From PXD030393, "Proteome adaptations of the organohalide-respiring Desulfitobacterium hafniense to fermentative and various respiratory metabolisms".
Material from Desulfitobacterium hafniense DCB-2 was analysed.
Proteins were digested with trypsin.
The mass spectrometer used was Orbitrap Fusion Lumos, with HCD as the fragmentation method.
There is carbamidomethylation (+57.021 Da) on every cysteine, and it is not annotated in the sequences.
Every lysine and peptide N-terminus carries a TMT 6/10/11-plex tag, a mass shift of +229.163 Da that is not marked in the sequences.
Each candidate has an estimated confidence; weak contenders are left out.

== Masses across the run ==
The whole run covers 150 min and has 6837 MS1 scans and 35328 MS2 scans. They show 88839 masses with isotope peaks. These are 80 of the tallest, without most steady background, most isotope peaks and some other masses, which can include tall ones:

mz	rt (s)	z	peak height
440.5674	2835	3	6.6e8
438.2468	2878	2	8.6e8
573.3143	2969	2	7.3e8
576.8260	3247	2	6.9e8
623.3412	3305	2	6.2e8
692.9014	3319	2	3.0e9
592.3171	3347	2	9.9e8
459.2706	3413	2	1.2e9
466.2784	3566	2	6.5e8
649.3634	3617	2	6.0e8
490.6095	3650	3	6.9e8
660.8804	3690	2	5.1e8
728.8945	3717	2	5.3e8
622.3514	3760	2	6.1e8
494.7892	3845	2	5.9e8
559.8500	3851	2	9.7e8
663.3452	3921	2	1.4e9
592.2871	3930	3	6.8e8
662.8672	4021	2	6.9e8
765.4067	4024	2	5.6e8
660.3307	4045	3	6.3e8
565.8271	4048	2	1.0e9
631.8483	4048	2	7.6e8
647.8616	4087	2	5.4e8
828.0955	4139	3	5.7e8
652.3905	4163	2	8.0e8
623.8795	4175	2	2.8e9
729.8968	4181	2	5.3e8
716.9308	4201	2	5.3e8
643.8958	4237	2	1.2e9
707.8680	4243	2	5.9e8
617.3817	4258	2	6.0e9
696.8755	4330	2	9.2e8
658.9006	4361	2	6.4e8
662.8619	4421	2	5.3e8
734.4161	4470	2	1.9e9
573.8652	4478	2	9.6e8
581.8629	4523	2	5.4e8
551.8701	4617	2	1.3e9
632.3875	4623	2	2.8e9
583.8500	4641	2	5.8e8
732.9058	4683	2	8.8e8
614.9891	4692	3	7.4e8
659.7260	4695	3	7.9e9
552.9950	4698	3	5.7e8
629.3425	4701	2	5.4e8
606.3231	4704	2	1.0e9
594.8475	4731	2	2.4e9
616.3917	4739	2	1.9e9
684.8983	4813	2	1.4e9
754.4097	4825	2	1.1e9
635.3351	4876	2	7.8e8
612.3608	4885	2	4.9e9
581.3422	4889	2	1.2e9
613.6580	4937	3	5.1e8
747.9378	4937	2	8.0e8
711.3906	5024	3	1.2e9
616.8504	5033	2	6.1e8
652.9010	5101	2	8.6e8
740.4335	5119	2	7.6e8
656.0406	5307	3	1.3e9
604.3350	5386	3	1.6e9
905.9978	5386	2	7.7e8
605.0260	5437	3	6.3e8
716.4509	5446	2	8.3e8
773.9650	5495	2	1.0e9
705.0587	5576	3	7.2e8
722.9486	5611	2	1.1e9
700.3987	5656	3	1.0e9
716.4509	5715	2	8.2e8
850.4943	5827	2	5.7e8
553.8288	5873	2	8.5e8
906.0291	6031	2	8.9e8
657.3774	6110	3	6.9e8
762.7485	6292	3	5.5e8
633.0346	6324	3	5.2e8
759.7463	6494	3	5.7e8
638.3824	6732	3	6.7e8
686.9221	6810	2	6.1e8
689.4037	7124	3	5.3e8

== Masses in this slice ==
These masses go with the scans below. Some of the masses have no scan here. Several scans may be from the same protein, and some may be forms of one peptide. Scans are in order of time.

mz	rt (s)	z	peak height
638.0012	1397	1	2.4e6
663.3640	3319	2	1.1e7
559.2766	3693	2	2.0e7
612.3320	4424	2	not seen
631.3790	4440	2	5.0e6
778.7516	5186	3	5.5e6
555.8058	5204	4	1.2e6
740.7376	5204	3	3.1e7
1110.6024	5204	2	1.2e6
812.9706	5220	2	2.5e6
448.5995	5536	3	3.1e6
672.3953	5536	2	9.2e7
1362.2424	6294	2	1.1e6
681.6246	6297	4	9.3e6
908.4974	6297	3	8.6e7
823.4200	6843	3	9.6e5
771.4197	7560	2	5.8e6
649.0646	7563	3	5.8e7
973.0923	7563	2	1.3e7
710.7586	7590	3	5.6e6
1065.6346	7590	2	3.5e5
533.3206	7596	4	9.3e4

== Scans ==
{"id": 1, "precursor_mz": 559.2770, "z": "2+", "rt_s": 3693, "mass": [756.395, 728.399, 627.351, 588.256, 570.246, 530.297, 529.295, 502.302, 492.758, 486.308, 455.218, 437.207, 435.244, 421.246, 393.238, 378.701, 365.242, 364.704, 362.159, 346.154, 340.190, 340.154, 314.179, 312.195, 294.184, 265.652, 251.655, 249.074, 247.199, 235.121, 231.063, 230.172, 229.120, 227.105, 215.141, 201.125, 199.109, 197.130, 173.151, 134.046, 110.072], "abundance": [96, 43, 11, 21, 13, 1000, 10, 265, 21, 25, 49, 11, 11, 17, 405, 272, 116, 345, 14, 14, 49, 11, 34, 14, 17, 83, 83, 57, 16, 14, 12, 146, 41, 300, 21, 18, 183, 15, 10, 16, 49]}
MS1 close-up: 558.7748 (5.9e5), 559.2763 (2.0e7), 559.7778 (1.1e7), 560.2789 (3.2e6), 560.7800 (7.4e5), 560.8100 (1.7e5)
Peak labels:
* 110.072 = imm(H)
* 134.046 = y1
* 199.109 = internal PE-CO
* 201.125 = internal ID-CO
* 227.105 = internal PE
* 229.120 = internal ID
* 230.172 = tag ion
* 231.063 = y2-H2O
* 235.121 = internal HP
* 249.074 = y2
* 340.190 = internal PEI
* 362.159 = y3
* 365.242 = a1
* 378.701 = b4++
* 393.238 = b1
* 435.244 = b5++
* 455.218 = internal PEID
* 492.758 = b6++
* 502.302 = a2
* 530.297 = b2
* 570.246 = y5-H2O
* 588.256 = y5
* 627.351 = b3
* 728.399 = a4
* 756.395 = b4
Suggested sequence: YHPEIDD (0.99)
From: Phosphopantetheine adenylyltransferase (coaD, B8FTK5)

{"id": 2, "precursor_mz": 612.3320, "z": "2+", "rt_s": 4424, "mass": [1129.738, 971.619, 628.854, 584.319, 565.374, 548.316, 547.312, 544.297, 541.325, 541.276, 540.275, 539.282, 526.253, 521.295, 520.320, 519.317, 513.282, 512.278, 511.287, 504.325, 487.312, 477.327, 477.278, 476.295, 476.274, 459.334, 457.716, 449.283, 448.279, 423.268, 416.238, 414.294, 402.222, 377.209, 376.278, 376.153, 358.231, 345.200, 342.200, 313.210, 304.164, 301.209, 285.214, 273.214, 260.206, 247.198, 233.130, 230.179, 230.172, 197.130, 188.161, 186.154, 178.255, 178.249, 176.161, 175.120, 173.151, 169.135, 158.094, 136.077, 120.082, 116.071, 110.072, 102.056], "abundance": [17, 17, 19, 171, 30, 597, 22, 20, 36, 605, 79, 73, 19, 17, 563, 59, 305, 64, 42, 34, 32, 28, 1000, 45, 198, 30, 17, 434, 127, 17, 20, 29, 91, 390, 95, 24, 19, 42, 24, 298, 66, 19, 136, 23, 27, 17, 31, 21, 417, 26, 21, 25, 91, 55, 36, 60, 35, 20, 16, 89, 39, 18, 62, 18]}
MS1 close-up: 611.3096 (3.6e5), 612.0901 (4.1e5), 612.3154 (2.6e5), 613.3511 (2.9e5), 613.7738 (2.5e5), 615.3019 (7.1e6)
Peak labels:
* 102.056 = imm(E)
* 136.077 = imm(Y)
* 158.094 = y1-NH3
* 175.120 = y1
* 230.172 = tag ion
* 273.214 = a1
* 301.209 = b1
* 304.164 = y2
* 414.294 = b2
Suggested sequence: ALLYDDER (0.90)
From: Restriction modification system DNA specificity domain protein (Dhaf_3953, B8FSH8)

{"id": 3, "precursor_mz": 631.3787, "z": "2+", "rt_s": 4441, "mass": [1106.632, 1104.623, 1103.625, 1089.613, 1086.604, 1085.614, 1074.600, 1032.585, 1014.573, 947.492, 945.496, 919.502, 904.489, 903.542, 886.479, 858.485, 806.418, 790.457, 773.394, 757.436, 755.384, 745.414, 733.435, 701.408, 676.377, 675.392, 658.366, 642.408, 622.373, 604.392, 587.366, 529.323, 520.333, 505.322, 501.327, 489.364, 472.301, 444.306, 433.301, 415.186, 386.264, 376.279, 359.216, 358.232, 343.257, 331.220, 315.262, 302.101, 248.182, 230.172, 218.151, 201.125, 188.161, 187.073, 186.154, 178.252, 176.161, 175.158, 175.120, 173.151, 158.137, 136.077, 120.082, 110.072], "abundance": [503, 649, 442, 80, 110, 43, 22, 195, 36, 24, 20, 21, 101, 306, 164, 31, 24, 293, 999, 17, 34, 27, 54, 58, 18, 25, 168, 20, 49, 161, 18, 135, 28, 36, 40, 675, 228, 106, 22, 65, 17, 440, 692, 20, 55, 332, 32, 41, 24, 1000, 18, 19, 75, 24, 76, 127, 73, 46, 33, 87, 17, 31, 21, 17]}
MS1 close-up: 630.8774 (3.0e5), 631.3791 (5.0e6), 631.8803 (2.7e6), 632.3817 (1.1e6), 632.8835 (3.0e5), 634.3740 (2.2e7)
Peak labels:
* 187.073 = internal GE
* 230.172 = tag ion
* 302.101 = internal GED
* 331.220 = a1
* 359.216 = b1
* 376.279 = y1
* 415.186 = internal LGED
* 444.306 = a2
* 472.301 = b2
* 489.364 = y2
* 501.327 = a3
* 529.323 = b3
* 587.366 = y3-NH3
* 604.392 = y3
* 622.373 = precursor-H2O++
* 658.366 = b4
* 733.435 = y4
* 755.384 = b5-H2O
* 773.394 = b5
* 790.457 = y5
* 858.485 = a6
* 886.479 = b6
* 903.542 = y6
Suggested sequence: ELGEDIK (0.99)
From: Restriction modification system DNA specificity domain protein (Dhaf_3953, B8FSH8)

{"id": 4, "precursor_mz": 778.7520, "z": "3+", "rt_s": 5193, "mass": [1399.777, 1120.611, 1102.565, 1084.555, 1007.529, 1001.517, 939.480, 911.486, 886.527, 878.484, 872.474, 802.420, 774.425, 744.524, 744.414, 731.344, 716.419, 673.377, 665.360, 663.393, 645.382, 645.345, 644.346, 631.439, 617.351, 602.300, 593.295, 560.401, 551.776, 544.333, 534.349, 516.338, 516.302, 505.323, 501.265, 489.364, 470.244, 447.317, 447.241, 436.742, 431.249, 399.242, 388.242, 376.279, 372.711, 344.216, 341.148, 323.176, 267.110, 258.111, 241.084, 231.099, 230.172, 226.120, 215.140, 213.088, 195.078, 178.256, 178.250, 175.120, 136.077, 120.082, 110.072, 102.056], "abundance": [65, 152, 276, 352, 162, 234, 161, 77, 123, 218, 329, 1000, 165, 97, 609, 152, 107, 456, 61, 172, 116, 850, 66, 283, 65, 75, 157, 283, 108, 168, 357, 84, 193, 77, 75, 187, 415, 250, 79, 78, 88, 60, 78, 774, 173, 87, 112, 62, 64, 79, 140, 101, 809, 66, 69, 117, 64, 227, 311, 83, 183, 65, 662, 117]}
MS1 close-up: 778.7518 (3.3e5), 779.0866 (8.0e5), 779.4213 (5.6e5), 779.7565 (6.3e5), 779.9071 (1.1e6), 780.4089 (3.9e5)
Peak labels:
* 102.056 = imm(E)
* 110.072 = imm(H)
* 136.077 = imm(Y)
* 213.088 = internal TE-H2O
* 230.172 = tag ion
* 231.099 = internal TE
* 267.110 = internal EH
* 344.216 = b1
* 376.279 = y1
* 431.249 = b2
* 470.244 = b6++
* 489.364 = y2
* 516.338 = a3
* 544.333 = b3
* 551.776 = b7++
* 560.401 = y3
* 593.295 = b8-H2O++
* 602.300 = b8++
* 631.439 = y4
* 645.382 = a4
* 673.377 = b4
* 731.344 = b10++
* 744.524 = y5
* 774.425 = a5
* 802.420 = b5
* 911.486 = a6
* 939.480 = b6
Suggested sequence: NSIEEHYTEEELAAIK (0.99)
From: [methyl-Co(III) glycine betaine-specific corrinoid protein]--tetrahydrofolate methyltransferase (mtgA, Q24SP6)

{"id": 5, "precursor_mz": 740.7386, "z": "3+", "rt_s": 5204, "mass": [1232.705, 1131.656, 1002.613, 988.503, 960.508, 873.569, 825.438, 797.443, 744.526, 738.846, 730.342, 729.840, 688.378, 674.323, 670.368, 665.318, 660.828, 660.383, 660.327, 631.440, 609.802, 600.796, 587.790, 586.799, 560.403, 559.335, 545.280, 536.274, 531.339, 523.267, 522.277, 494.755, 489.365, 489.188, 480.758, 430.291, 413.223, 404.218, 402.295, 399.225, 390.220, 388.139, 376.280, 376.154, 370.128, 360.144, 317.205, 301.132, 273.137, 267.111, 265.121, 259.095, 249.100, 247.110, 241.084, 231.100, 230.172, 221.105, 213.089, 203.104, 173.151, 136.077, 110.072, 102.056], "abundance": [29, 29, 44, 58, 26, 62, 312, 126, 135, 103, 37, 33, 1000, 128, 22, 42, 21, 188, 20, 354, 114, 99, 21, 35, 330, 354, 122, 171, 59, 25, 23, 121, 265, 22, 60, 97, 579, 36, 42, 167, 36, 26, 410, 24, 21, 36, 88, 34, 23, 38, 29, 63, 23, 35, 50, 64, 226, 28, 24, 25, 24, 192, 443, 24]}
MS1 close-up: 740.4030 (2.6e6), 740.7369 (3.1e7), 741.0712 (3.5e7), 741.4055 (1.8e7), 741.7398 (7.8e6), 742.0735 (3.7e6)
Compared with scan 4, this peptide measures about 114.04 Da lighter. The peaks in common include that scan's y1, y2, y3, y4 and y5. Moved by the same mass: scan 4's b2 to 317.205 (b1 here), b3 to 430.291 (b2 here), b4 to 559.335 (b3 here), b5 to 688.378 (b4 here), b6 to 825.438 (b5 here).
Peak labels:
* 102.056 = imm(E)
* 110.072 = imm(H)
* 136.077 = imm(Y)
* 203.104 = internal TE-CO
* 213.089 = internal TE-H2O
* 230.172 = tag ion
* 231.100 = internal TE
* 241.084 = internal EE-H2O
* 247.110 = internal YT-H2O
* 249.100 = internal EH-H2O
* 259.095 = internal EE
* 265.121 = internal YT
* 267.111 = internal EH
* 273.137 = internal HY-CO
* 301.132 = internal HY
* 317.205 = b1
* 360.144 = internal TEE
* 370.128 = internal EEE-H2O
* 376.280 = y1
* 388.139 = internal EEE
* 402.295 = a2
* 404.218 = b5-H2O++
* 413.223 = b5++
* 430.291 = b2
* 489.188 = internal TEEE
* 489.365 = y2
* 494.755 = b6++
* 531.339 = a3
* 536.274 = b7-H2O++
* 545.280 = b7++
* 559.335 = b3
* 560.403 = y3
* 600.796 = b8-H2O++
* 609.802 = b8++
* 631.440 = y4
* 660.383 = a4
* 665.318 = b9-H2O++
* 670.368 = b4-H2O
* 674.323 = b9++
* 688.378 = b4
* 729.840 = b10-H2O++
* 730.342 = b10-H2O++ M+1
* 738.846 = b10++
* 744.526 = y5
* 797.443 = a5
* 825.438 = b5
* 873.569 = y6
* 960.508 = a6
* 988.503 = b6
* 1002.613 = y7
* 1131.656 = y8
* 1232.705 = y9
Suggested sequence: SIEEHYTEEELAAIK (0.99)
From: [methyl-Co(III) glycine betaine-specific corrinoid protein]--tetrahydrofolate methyltransferase (mtgA, Q24SP6)

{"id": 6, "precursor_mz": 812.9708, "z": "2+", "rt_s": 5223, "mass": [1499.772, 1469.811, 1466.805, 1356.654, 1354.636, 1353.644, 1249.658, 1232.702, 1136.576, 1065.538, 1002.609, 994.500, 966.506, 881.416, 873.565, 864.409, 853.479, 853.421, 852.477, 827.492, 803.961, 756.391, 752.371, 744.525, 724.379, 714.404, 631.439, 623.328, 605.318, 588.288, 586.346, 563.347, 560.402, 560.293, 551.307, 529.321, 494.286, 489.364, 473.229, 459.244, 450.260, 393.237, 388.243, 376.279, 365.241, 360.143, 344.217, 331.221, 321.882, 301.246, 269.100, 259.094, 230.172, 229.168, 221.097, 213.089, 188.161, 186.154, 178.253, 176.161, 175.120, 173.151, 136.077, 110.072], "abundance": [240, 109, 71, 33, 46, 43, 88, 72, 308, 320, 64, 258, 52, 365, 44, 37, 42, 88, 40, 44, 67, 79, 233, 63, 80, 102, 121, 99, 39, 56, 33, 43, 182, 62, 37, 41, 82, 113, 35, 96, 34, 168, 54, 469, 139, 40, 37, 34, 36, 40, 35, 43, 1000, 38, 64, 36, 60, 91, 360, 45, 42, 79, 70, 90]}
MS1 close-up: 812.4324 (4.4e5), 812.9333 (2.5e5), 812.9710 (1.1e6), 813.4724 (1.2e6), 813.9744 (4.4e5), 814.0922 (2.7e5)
Compared with scan 5, the neutral mass is about 595.27 Da lighter. Shared peaks include that scan's y1, y2, y3, y4, y5, y6, y7 and y9. Moved by the same mass: scan 5's b6 to 393.237 (b1 here).
Peak labels:
* 136.077 = imm(Y)
* 230.172 = tag ion
* 259.094 = internal EE
* 360.143 = internal TEE
* 365.241 = a1
* 376.279 = y1
* 393.237 = b1
* 489.364 = y2
* 494.286 = b2
* 560.402 = y3
* 605.318 = b3-H2O
* 623.328 = b3
* 631.439 = y4
* 724.379 = a4
* 744.525 = y5
* 752.371 = b4
* 803.961 = precursor-H2O++
* 853.421 = a5
* 873.565 = y6
* 881.416 = b5
* 966.506 = a6
* 994.500 = b6
* 1002.609 = y7
* 1065.538 = b7
* 1136.576 = b8
* 1232.702 = y9
* 1249.658 = b9
Suggested sequence: YTEEELAAIK (0.99)
From: [methyl-Co(III) glycine betaine-specific corrinoid protein]--tetrahydrofolate methyltransferase (mtgA, Q24SP6)

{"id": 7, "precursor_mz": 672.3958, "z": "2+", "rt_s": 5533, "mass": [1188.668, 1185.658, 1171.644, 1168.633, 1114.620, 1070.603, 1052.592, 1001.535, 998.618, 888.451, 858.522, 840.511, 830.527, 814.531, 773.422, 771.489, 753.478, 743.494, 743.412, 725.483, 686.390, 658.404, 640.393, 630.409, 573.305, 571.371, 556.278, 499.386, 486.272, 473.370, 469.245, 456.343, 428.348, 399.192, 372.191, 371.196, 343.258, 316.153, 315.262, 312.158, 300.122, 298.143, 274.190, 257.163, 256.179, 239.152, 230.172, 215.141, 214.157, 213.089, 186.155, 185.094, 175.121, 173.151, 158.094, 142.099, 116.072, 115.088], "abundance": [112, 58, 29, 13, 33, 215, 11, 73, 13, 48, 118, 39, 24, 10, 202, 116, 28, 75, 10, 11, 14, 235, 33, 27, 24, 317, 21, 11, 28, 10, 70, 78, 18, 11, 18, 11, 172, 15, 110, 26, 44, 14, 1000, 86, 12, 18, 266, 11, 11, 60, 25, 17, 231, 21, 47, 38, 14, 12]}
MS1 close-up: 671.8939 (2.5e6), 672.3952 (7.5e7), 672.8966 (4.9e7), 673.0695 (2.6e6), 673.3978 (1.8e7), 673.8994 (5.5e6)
Peak labels:
* 158.094 = y1-NH3
* 175.121 = y1
* 185.094 = internal SP
* 213.089 = internal PD
* 230.172 = tag ion
* 256.179 = y2-H2O
* 257.163 = y2-NH3
* 274.190 = y2
* 298.143 = internal LDS-H2O
* 300.122 = internal SPD
* 312.158 = internal PDV
* 315.262 = a1
* 316.153 = internal LDS
* 343.258 = b1
* 372.191 = y3-NH3
* 399.192 = internal SPDV
* 428.348 = a2
* 456.343 = b2
* 469.245 = y4-NH3
* 486.272 = y4
* 556.278 = y5-NH3
* 571.371 = b3
* 573.305 = y5
* 630.409 = a4
* 640.393 = b4-H2O
* 658.404 = b4
* 686.390 = y6
* 743.494 = a5
* 753.478 = b5-H2O
* 771.489 = b5
* 773.422 = y7
* 830.527 = a6
* 840.511 = b6-H2O
* 858.522 = b6
* 888.451 = y8
* 1001.535 = y9
* 1052.592 = b8-H2O
* 1070.603 = b8
Suggested sequence: LLDSISPDVR (0.99)
From: [methyl-Co(III) glycine betaine-specific corrinoid protein]--tetrahydrofolate methyltransferase (mtgA, Q24SP6)

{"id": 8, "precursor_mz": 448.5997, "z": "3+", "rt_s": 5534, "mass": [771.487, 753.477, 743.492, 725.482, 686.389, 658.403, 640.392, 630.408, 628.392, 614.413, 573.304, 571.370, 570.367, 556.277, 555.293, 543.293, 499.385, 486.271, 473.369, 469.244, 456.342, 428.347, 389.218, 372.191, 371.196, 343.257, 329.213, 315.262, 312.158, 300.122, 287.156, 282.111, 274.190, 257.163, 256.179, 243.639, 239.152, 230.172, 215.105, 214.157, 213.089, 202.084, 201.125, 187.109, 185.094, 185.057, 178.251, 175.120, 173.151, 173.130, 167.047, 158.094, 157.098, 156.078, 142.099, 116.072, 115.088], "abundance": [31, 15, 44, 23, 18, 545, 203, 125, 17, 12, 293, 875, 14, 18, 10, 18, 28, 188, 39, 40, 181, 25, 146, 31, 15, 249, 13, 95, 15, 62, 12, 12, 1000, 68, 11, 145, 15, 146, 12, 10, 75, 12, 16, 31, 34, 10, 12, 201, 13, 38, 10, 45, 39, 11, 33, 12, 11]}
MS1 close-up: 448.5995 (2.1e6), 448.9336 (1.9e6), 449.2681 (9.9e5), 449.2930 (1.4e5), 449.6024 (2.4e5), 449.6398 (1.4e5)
Same neutral mass as scan 7, in a different charge state and at about the same time. Recurring here: scan 7's b3, b4, b5, y1, y2, y4, y5 and y6.
Peak labels:
* 157.098 = internal SP-CO
* 158.094 = y1-NH3
* 173.130 = internal SI-CO
* 175.120 = y1
* 185.094 = internal SP
* 187.109 = internal DV-CO
* 201.125 = internal SI
* 213.089 = internal PD
* 215.105 = internal DV
* 230.172 = tag ion
* 243.639 = y4++
* 256.179 = y2-H2O
* 257.163 = y2-NH3
* 274.190 = y2
* 282.111 = internal SPD-H2O
* 287.156 = y5++
* 300.122 = internal SPD
* 312.158 = internal PDV
* 315.262 = a1
* 343.257 = b1
* 372.191 = y3-NH3
* 389.218 = y3
* 428.347 = a2
* 456.342 = b2
* 469.244 = y4-NH3
* 486.271 = y4
* 555.293 = y5-H2O
* 556.277 = y5-NH3
* 571.370 = b3
* 573.304 = y5
* 630.408 = a4
* 640.392 = b4-H2O
* 658.403 = b4
* 686.389 = y6
* 743.492 = a5
* 753.477 = b5-H2O
* 771.487 = b5
Suggested sequence: LLDSISPDVR (0.99)
From: [methyl-Co(III) glycine betaine-specific corrinoid protein]--tetrahydrofolate methyltransferase (mtgA, Q24SP6)

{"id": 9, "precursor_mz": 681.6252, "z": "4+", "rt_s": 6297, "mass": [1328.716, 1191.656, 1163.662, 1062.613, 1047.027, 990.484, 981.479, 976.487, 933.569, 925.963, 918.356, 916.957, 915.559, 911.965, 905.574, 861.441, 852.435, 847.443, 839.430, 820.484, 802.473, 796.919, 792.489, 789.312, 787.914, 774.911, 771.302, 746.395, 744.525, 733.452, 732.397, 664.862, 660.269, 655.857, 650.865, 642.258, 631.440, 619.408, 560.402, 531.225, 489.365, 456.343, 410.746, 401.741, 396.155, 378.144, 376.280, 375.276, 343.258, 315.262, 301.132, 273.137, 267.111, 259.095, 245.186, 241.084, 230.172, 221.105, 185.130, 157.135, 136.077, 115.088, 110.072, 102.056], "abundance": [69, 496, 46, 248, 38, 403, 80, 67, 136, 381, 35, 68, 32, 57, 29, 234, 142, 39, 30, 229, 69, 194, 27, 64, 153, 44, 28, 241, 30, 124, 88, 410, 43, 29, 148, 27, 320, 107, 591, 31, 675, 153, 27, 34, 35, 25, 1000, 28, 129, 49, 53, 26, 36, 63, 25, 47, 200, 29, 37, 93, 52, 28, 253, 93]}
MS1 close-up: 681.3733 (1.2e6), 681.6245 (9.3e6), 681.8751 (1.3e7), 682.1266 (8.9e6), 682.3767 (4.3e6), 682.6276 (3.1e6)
Relative to scan 4, the neutral mass is about 389.24 Da heavier. The peaks in common include scan 4's y1, y2, y3, y4 and y5. Moved by the same mass: scan 4's b1 to 733.452 (b4 here), b2 to 820.484 (b5 here), b3 to 933.569 (b6 here), b4 to 1062.613 (b7 here), b5 to 1191.656 (b8 here).
Peak labels:
* 102.056 = imm(E)
* 110.072 = imm(H)
* 136.077 = imm(Y)
* 157.135 = internal LA-CO
* 185.130 = internal LA
* 230.172 = tag ion
* 241.084 = internal EE-H2O
* 245.186 = y2++
* 259.095 = internal EE
* 267.111 = internal EH
* 273.137 = internal HY-CO
* 301.132 = internal HY
* 315.262 = a1
* 343.258 = b1
* 376.280 = y1
* 378.144 = internal EEH-H2O
* 396.155 = internal EEH
* 456.343 = b2
* 489.365 = y2
* 531.225 = internal EHYT
* 560.402 = y3
* 619.408 = b3
* 631.440 = y4
* 655.857 = b9-H2O++
* 664.862 = b9++
* 733.452 = b4
* 744.525 = y5
* 746.395 = b10++
* 787.914 = b11-H2O++
* 792.489 = a5
* 796.919 = b11++
* 802.473 = b5-H2O
* 820.484 = b5
* 852.435 = b12-H2O++
* 861.441 = b12++
* 905.574 = a6
* 915.559 = b6-H2O
* 916.957 = b13-H2O++
* 925.963 = b13++
* 933.569 = b6
* 981.479 = b14-H2O++
* 990.484 = b14++
* 1047.027 = b15++
* 1062.613 = b7
* 1163.662 = a8
* 1191.656 = b8
* 1328.716 = b9
Suggested sequence: LIYNSIEEHYTEEELAAIK (0.99)
From: [methyl-Co(III) glycine betaine-specific corrinoid protein]--tetrahydrofolate methyltransferase (mtgA, Q24SP6)

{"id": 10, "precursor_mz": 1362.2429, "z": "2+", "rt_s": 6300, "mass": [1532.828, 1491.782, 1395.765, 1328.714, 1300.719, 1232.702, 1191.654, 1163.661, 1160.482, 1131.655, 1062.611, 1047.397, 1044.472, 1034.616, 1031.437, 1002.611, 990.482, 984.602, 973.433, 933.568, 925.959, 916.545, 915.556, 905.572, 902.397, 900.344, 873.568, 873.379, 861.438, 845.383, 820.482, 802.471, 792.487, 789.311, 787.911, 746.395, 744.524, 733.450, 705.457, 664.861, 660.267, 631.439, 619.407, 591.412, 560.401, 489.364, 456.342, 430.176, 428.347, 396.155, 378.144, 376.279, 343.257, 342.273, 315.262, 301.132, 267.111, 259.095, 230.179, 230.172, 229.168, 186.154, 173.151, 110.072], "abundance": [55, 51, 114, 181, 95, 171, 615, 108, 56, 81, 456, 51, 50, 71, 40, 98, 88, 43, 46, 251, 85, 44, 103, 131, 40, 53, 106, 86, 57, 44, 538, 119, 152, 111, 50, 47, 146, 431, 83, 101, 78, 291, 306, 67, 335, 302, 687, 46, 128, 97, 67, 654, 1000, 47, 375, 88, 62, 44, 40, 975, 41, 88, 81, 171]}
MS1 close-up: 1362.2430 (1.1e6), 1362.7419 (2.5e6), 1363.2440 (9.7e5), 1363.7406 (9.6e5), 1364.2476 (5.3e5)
Same neutral mass as scan 9, at another charge and at about the same time. Shared peaks include that scan's b12++, b13++, b14++, y1, y2, y3, y4 and y5.
Peak labels:
* 110.072 = imm(H)
* 230.172 = tag ion
* 259.095 = internal EE
* 267.111 = internal EH
* 301.132 = internal HY
* 315.262 = a1
* 343.257 = b1
* 376.279 = y1
* 378.144 = internal EEH-H2O
* 396.155 = internal EEH
* 428.347 = a2
* 430.176 = internal EHY
* 456.342 = b2
* 489.364 = y2
* 560.401 = y3
* 591.412 = a3
* 619.407 = b3
* 631.439 = y4
* 664.861 = b9++
* 705.457 = a4
* 733.450 = b4
* 744.524 = y5
* 746.395 = b10++
* 787.911 = b11-H2O++
* 792.487 = a5
* 802.471 = b5-H2O
* 820.482 = b5
* 861.438 = b12++
* 873.568 = y6
* 905.572 = a6
* 915.556 = b6-H2O
* 916.545 = b6-NH3
* 925.959 = b13++
* 933.568 = b6
* 984.602 = y7-H2O
* 990.482 = b14++
* 1002.611 = y7
* 1034.616 = a7
* 1062.611 = b7
* 1131.655 = y8
* 1163.661 = a8
* 1191.654 = b8
* 1232.702 = y9
* 1300.719 = a9
* 1328.714 = b9
* 1395.765 = y10
* 1491.782 = b10
* 1532.828 = y11
Suggested sequence: LIYNSIEEHYTEEELAAIK (0.99)
From: [methyl-Co(III) glycine betaine-specific corrinoid protein]--tetrahydrofolate methyltransferase (mtgA, Q24SP6)

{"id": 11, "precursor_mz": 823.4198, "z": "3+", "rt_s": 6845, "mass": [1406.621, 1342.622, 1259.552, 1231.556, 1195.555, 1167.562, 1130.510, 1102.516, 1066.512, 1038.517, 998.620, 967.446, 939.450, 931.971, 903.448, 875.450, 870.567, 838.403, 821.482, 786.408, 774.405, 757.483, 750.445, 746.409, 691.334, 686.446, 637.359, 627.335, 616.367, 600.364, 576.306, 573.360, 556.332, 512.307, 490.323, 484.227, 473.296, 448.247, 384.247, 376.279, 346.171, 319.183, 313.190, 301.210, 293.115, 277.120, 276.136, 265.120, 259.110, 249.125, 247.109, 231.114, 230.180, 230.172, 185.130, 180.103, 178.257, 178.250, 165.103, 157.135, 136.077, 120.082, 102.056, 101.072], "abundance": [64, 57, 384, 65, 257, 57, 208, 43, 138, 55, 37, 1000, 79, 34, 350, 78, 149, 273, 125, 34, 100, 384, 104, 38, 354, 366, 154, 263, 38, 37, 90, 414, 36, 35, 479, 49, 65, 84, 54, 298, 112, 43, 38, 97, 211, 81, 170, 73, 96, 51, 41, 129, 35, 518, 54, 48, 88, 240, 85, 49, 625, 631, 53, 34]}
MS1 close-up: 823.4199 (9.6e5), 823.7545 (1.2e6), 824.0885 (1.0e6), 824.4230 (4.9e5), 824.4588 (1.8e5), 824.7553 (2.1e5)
Peak labels:
* 101.072 = imm(Q)
* 102.056 = imm(E)
* 120.082 = imm(F)
* 136.077 = imm(Y)
* 157.135 = internal LA-CO
* 185.130 = internal LA
* 230.172 = tag ion
* 249.125 = internal FE-CO
* 259.110 = internal FE-H2O
* 265.120 = internal EY-CO
* 276.136 = internal FQ
* 277.120 = internal FE
* 293.115 = internal EY
* 301.210 = b1
* 313.190 = internal QLA
* 319.183 = y3++
* 376.279 = y1
* 384.247 = b2-CH4SO
* 448.247 = b2
* 473.296 = y2-NH3
* 490.323 = y2
* 512.307 = b3-CH4SO
* 573.360 = y3-CH4SO
* 576.306 = b3
* 627.335 = b4-CH4SO
* 637.359 = y3
* 686.446 = y4-CH4SO
* 691.334 = b4
* 750.445 = y4
* 757.483 = y5-CH4SO
* 774.405 = b5-CH4SO
* 821.482 = y5
* 838.403 = b5
* 870.567 = y6-CH4SO
* 903.448 = b6-CH4SO
* 939.450 = a6
* 967.446 = b6
* 1066.512 = b7-CH4SO
* 1102.516 = a7
* 1130.510 = b7
* 1195.555 = b8-CH4SO
* 1231.556 = a8
* 1259.552 = b8
* 1342.622 = b9-CH4SO
* 1406.621 = b9
Suggested sequence: AM(ox)QDFEYEFQLALM(ox)NK (0.99)
From: Phosphopantetheine adenylyltransferase (coaD, B8FTK5)

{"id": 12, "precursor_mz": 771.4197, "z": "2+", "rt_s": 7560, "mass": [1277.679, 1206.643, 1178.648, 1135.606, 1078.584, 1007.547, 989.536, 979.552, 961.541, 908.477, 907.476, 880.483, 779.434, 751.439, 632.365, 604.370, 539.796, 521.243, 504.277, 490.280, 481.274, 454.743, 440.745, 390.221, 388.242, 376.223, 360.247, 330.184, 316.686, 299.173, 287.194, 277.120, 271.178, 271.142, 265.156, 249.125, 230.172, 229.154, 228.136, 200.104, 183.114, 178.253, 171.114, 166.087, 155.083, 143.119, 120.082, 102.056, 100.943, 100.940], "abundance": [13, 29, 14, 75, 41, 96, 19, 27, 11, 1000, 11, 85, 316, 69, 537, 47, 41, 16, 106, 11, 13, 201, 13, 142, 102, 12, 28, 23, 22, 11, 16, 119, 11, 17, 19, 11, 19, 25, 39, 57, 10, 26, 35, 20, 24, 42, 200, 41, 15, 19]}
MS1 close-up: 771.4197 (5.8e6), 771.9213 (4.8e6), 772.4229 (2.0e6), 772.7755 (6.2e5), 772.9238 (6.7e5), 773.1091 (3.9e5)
Peak labels:
* 102.056 = imm(E)
* 120.082 = imm(F)
* 143.119 = internal VA-CO
* 166.087 = y1
* 171.114 = internal VA
* 200.104 = internal AGA
* 228.136 = internal VAG
* 230.172 = tag ion
* 249.125 = internal FE-CO
* 265.156 = y2
* 271.142 = internal AGAA
* 277.120 = internal FE
* 287.194 = b1
* 299.173 = internal VAGA
* 360.247 = a2
* 388.242 = b2
* 521.243 = internal PFFE
* 604.370 = a4
* 632.365 = b4
* 751.439 = a5
* 779.434 = b5
* 880.483 = a6
* 908.477 = b6
* 979.552 = a7
* 989.536 = b7-H2O
* 1007.547 = b7
* 1078.584 = b8
* 1135.606 = b9
* 1178.648 = a10
* 1206.643 = b10
* 1277.679 = b11
Suggested sequence: GTPFFEVAGAAVF (0.99)
From: [methyl-Co(III) glycine betaine-specific corrinoid protein]--tetrahydrofolate methyltransferase (mtgA, Q24SP6)

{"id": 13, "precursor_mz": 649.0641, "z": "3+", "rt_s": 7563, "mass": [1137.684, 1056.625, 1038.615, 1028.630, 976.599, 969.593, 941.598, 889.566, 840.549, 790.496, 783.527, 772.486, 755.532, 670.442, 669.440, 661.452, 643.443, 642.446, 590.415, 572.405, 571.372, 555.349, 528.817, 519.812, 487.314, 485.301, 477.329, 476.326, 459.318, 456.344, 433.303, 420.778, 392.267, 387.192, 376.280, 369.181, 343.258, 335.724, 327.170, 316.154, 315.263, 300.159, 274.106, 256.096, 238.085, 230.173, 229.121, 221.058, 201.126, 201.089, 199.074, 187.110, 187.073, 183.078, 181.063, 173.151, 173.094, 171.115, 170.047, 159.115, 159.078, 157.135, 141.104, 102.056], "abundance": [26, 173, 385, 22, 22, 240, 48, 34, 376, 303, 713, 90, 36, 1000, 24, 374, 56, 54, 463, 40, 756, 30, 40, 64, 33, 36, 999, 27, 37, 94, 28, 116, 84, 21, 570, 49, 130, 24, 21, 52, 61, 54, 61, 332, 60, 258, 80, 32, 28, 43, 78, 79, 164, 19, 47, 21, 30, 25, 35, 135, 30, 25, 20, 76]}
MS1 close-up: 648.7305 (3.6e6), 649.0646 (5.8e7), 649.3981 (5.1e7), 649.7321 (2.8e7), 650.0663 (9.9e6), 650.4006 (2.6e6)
Peak labels:
* 102.056 = imm(E)
* 159.078 = internal GE-CO
* 159.115 = internal SV-CO
* 171.115 = internal LG
* 173.094 = internal EA-CO
* 183.078 = internal EA-H2O
* 187.073 = internal GE
* 187.110 = internal SV
* 201.089 = internal EA
* 201.126 = internal ID-CO
* 229.121 = internal ID
* 230.173 = tag ion
* 256.096 = internal GES-H2O
* 274.106 = internal GES
* 300.159 = internal LGE
* 315.263 = a1
* 316.154 = internal ESV
* 343.258 = b1
* 376.280 = y1
* 387.192 = internal LGES
* 456.344 = b2
* 459.318 = y2-H2O
* 477.329 = y2
* 571.372 = b3
* 572.405 = y3-H2O
* 590.415 = y3
* 642.446 = a4
* 643.443 = y4-H2O
* 661.452 = y4
* 670.442 = b4
* 755.532 = a5
* 772.486 = y5-H2O
* 783.527 = b5
* 790.496 = y5
* 840.549 = b6
* 889.566 = y6
* 941.598 = a7
* 969.593 = b7
* 976.599 = y7
* 1028.630 = a8
* 1038.615 = b8-H2O
* 1056.625 = b8
* 1137.684 = b9-H2O
Suggested sequence: IIDVLGESVEALTK (0.99)
From: [methyl-Co(III) glycine betaine-specific corrinoid protein]--tetrahydrofolate methyltransferase (mtgA, Q24SP6)

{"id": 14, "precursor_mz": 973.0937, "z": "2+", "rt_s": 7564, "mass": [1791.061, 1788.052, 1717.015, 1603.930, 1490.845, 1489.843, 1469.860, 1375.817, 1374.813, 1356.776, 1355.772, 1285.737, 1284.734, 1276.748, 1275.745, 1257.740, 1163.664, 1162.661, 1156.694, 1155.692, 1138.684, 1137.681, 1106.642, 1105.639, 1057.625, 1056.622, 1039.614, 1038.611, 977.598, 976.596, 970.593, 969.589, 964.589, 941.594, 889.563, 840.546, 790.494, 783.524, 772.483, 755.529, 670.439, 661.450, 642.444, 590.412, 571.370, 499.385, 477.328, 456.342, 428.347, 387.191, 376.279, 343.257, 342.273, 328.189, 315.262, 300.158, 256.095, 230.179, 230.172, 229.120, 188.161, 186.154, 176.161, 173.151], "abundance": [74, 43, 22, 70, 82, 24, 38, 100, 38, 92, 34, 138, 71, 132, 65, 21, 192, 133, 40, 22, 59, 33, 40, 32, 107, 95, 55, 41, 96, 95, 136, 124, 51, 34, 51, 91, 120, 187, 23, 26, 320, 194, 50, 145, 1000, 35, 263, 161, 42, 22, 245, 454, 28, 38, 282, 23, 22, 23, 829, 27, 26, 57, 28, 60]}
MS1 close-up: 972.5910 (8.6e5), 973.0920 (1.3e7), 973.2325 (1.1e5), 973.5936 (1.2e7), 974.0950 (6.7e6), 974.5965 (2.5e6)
Same neutral mass as scan 13, at another charge and at about the same time. Shared peaks include that scan's b8, y1, y2, y3, y4, y5, y6 and y7.
Peak labels:
* 229.120 = internal ID
* 230.172 = tag ion
* 300.158 = internal LGE
* 315.262 = a1
* 328.189 = internal IDV
* 343.257 = b1
* 376.279 = y1
* 387.191 = internal LGES
* 428.347 = a2
* 456.342 = b2
* 477.328 = y2
* 571.370 = b3
* 590.412 = y3
* 642.444 = a4
* 661.450 = y4
* 670.439 = b4
* 755.529 = a5
* 772.483 = y5-H2O
* 783.524 = b5
* 790.494 = y5
* 840.546 = b6
* 889.563 = y6
* 941.594 = a7
* 969.589 = b7
* 970.593 = b7 M+1
* 976.596 = y7
* 977.598 = y7 M+1
* 1038.611 = b8-H2O
* 1056.622 = b8
* 1057.625 = b8 M+1
* 1105.639 = y8
* 1106.642 = y8 M+1
* 1137.681 = b9-H2O
* 1155.692 = b9
* 1162.661 = y9
* 1257.740 = y10-H2O
* 1275.745 = y10
* 1284.734 = b10
* 1355.772 = b11
* 1374.813 = y11
* 1489.843 = y12
Suggested sequence: IIDVLGESVEALTK (0.99)
From: [methyl-Co(III) glycine betaine-specific corrinoid protein]--tetrahydrofolate methyltransferase (mtgA, Q24SP6)

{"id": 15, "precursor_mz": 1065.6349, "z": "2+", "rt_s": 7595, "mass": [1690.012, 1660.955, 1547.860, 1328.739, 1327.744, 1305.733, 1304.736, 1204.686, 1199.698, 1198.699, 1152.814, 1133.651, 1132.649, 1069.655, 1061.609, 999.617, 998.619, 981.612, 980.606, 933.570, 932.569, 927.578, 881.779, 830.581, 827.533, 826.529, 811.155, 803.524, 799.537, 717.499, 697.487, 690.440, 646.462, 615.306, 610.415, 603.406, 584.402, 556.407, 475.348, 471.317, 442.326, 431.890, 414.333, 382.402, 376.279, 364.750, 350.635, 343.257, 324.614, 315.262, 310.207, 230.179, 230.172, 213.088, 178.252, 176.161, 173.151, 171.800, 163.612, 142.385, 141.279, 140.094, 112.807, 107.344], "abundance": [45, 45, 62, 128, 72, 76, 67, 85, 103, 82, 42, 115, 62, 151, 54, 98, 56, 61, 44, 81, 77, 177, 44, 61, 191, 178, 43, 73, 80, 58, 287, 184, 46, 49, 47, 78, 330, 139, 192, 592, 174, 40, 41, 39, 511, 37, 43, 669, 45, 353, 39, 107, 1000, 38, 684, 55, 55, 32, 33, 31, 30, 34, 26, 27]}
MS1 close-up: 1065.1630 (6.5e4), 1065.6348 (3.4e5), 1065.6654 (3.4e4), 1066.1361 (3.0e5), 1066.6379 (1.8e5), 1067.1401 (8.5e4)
Peak labels:
* 230.172 = tag ion
* 315.262 = a1
* 343.257 = b1
* 376.279 = y1
* 471.317 = b2
* 475.348 = y2
* 556.407 = a3
* 584.402 = b3
* 603.406 = y3
* 690.440 = y4
* 697.487 = b4
* 803.524 = y5
* 826.529 = b5
* 827.533 = b5 M+1
* 927.578 = b6
* 932.569 = y6
* 933.570 = y6 M+1
* 980.606 = b7-H2O
* 998.619 = b7
* 1061.609 = y7
* 1069.655 = b8
* 1132.649 = y8
* 1198.699 = b9
* 1199.698 = b9 M+1
* 1304.736 = y10
* 1305.733 = y10 M+1
* 1327.744 = b10
Suggested sequence: IQLLETAAEELSQVK (0.99)
From: Phosphopantetheine adenylyltransferase (coaD, B8FTK5)

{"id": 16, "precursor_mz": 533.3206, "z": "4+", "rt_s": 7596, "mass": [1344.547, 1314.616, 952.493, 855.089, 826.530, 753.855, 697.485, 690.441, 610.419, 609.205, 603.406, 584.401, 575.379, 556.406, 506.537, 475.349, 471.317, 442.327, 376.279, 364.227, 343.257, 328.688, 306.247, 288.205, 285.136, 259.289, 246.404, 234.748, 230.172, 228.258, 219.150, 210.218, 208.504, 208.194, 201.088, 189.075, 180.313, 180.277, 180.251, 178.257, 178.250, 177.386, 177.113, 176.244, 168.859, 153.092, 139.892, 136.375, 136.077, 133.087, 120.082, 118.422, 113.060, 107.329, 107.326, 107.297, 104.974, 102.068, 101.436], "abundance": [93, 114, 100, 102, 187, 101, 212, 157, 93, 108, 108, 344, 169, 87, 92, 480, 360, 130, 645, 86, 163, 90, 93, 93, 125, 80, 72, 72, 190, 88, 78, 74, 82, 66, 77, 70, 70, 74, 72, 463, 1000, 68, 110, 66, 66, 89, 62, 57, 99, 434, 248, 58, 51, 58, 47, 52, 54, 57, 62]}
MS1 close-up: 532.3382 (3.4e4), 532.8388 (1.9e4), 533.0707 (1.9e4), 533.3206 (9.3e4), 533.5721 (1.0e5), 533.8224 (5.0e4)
The same neutral mass as scan 15, at another charge and at about the same time. Shared peaks include that scan's b2, b3, b4, b5, y1, y2, y3 and y4.
Peak labels:
* 230.172 = tag ion
* 343.257 = b1
* 376.279 = y1
* 471.317 = b2
* 475.349 = y2
* 556.406 = a3
* 584.401 = b3
* 603.406 = y3
* 690.441 = y4
* 697.485 = b4
* 826.530 = b5
Suggested sequence: IQLLETAAEELSQVK (0.99)
From: Phosphopantetheine adenylyltransferase (coaD, B8FTK5)

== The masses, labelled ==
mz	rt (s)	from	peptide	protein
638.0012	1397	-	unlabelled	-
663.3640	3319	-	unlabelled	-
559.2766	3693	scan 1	YHPEIDD	coaD
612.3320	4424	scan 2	ALLYDDER	Restriction modification system DNA specificity domain protein (B8FSH8)
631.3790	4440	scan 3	ELGEDIK	Restriction modification system DNA specificity domain protein (B8FSH8)
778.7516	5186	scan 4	NSIEEHYTEEELAAIK	mtgA
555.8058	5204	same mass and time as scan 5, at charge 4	SIEEHYTEEELAAIK	mtgA
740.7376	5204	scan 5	SIEEHYTEEELAAIK	mtgA
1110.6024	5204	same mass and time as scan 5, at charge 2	SIEEHYTEEELAAIK	mtgA
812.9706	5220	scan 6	YTEEELAAIK	mtgA
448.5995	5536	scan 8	LLDSISPDVR	mtgA
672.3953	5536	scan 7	LLDSISPDVR	mtgA
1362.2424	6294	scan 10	LIYNSIEEHYTEEELAAIK	mtgA
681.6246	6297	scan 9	LIYNSIEEHYTEEELAAIK	mtgA
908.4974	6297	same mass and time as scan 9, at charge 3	LIYNSIEEHYTEEELAAIK	mtgA
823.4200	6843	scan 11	AM(ox)QDFEYEFQLALM(ox)NK	coaD
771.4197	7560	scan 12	GTPFFEVAGAAVF	mtgA
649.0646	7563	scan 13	IIDVLGESVEALTK	mtgA
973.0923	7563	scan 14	IIDVLGESVEALTK	mtgA
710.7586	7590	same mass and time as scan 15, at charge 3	IQLLETAAEELSQVK	coaD
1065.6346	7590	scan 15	IQLLETAAEELSQVK	coaD
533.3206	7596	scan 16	IQLLETAAEELSQVK	coaD

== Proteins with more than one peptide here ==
- Scans 1, 11, 15 and 16: 3 peptides of Phosphopantetheine adenylyltransferase (coaD, B8FTK5). These scans cover residues 51-65, 91-106 and 157-163 of its 163 residues.
- Scans 2 and 3: 2 peptides of Restriction modification system DNA specificity domain protein (Dhaf_3953, B8FSH8). These scans cover residues 24-30 and 117-124 of its 413 residues.
- Scans 4, 5, 6, 7, 8, 9, 10, 12, 13 and 14: 7 peptides of [methyl-Co(III) glycine betaine-specific corrinoid protein]--tetrahydrofolate methyltransferase (mtgA, Q24SP6). These scans cover residues 73-86, 100-109, 126-144 and 239-251 of its 306 residues.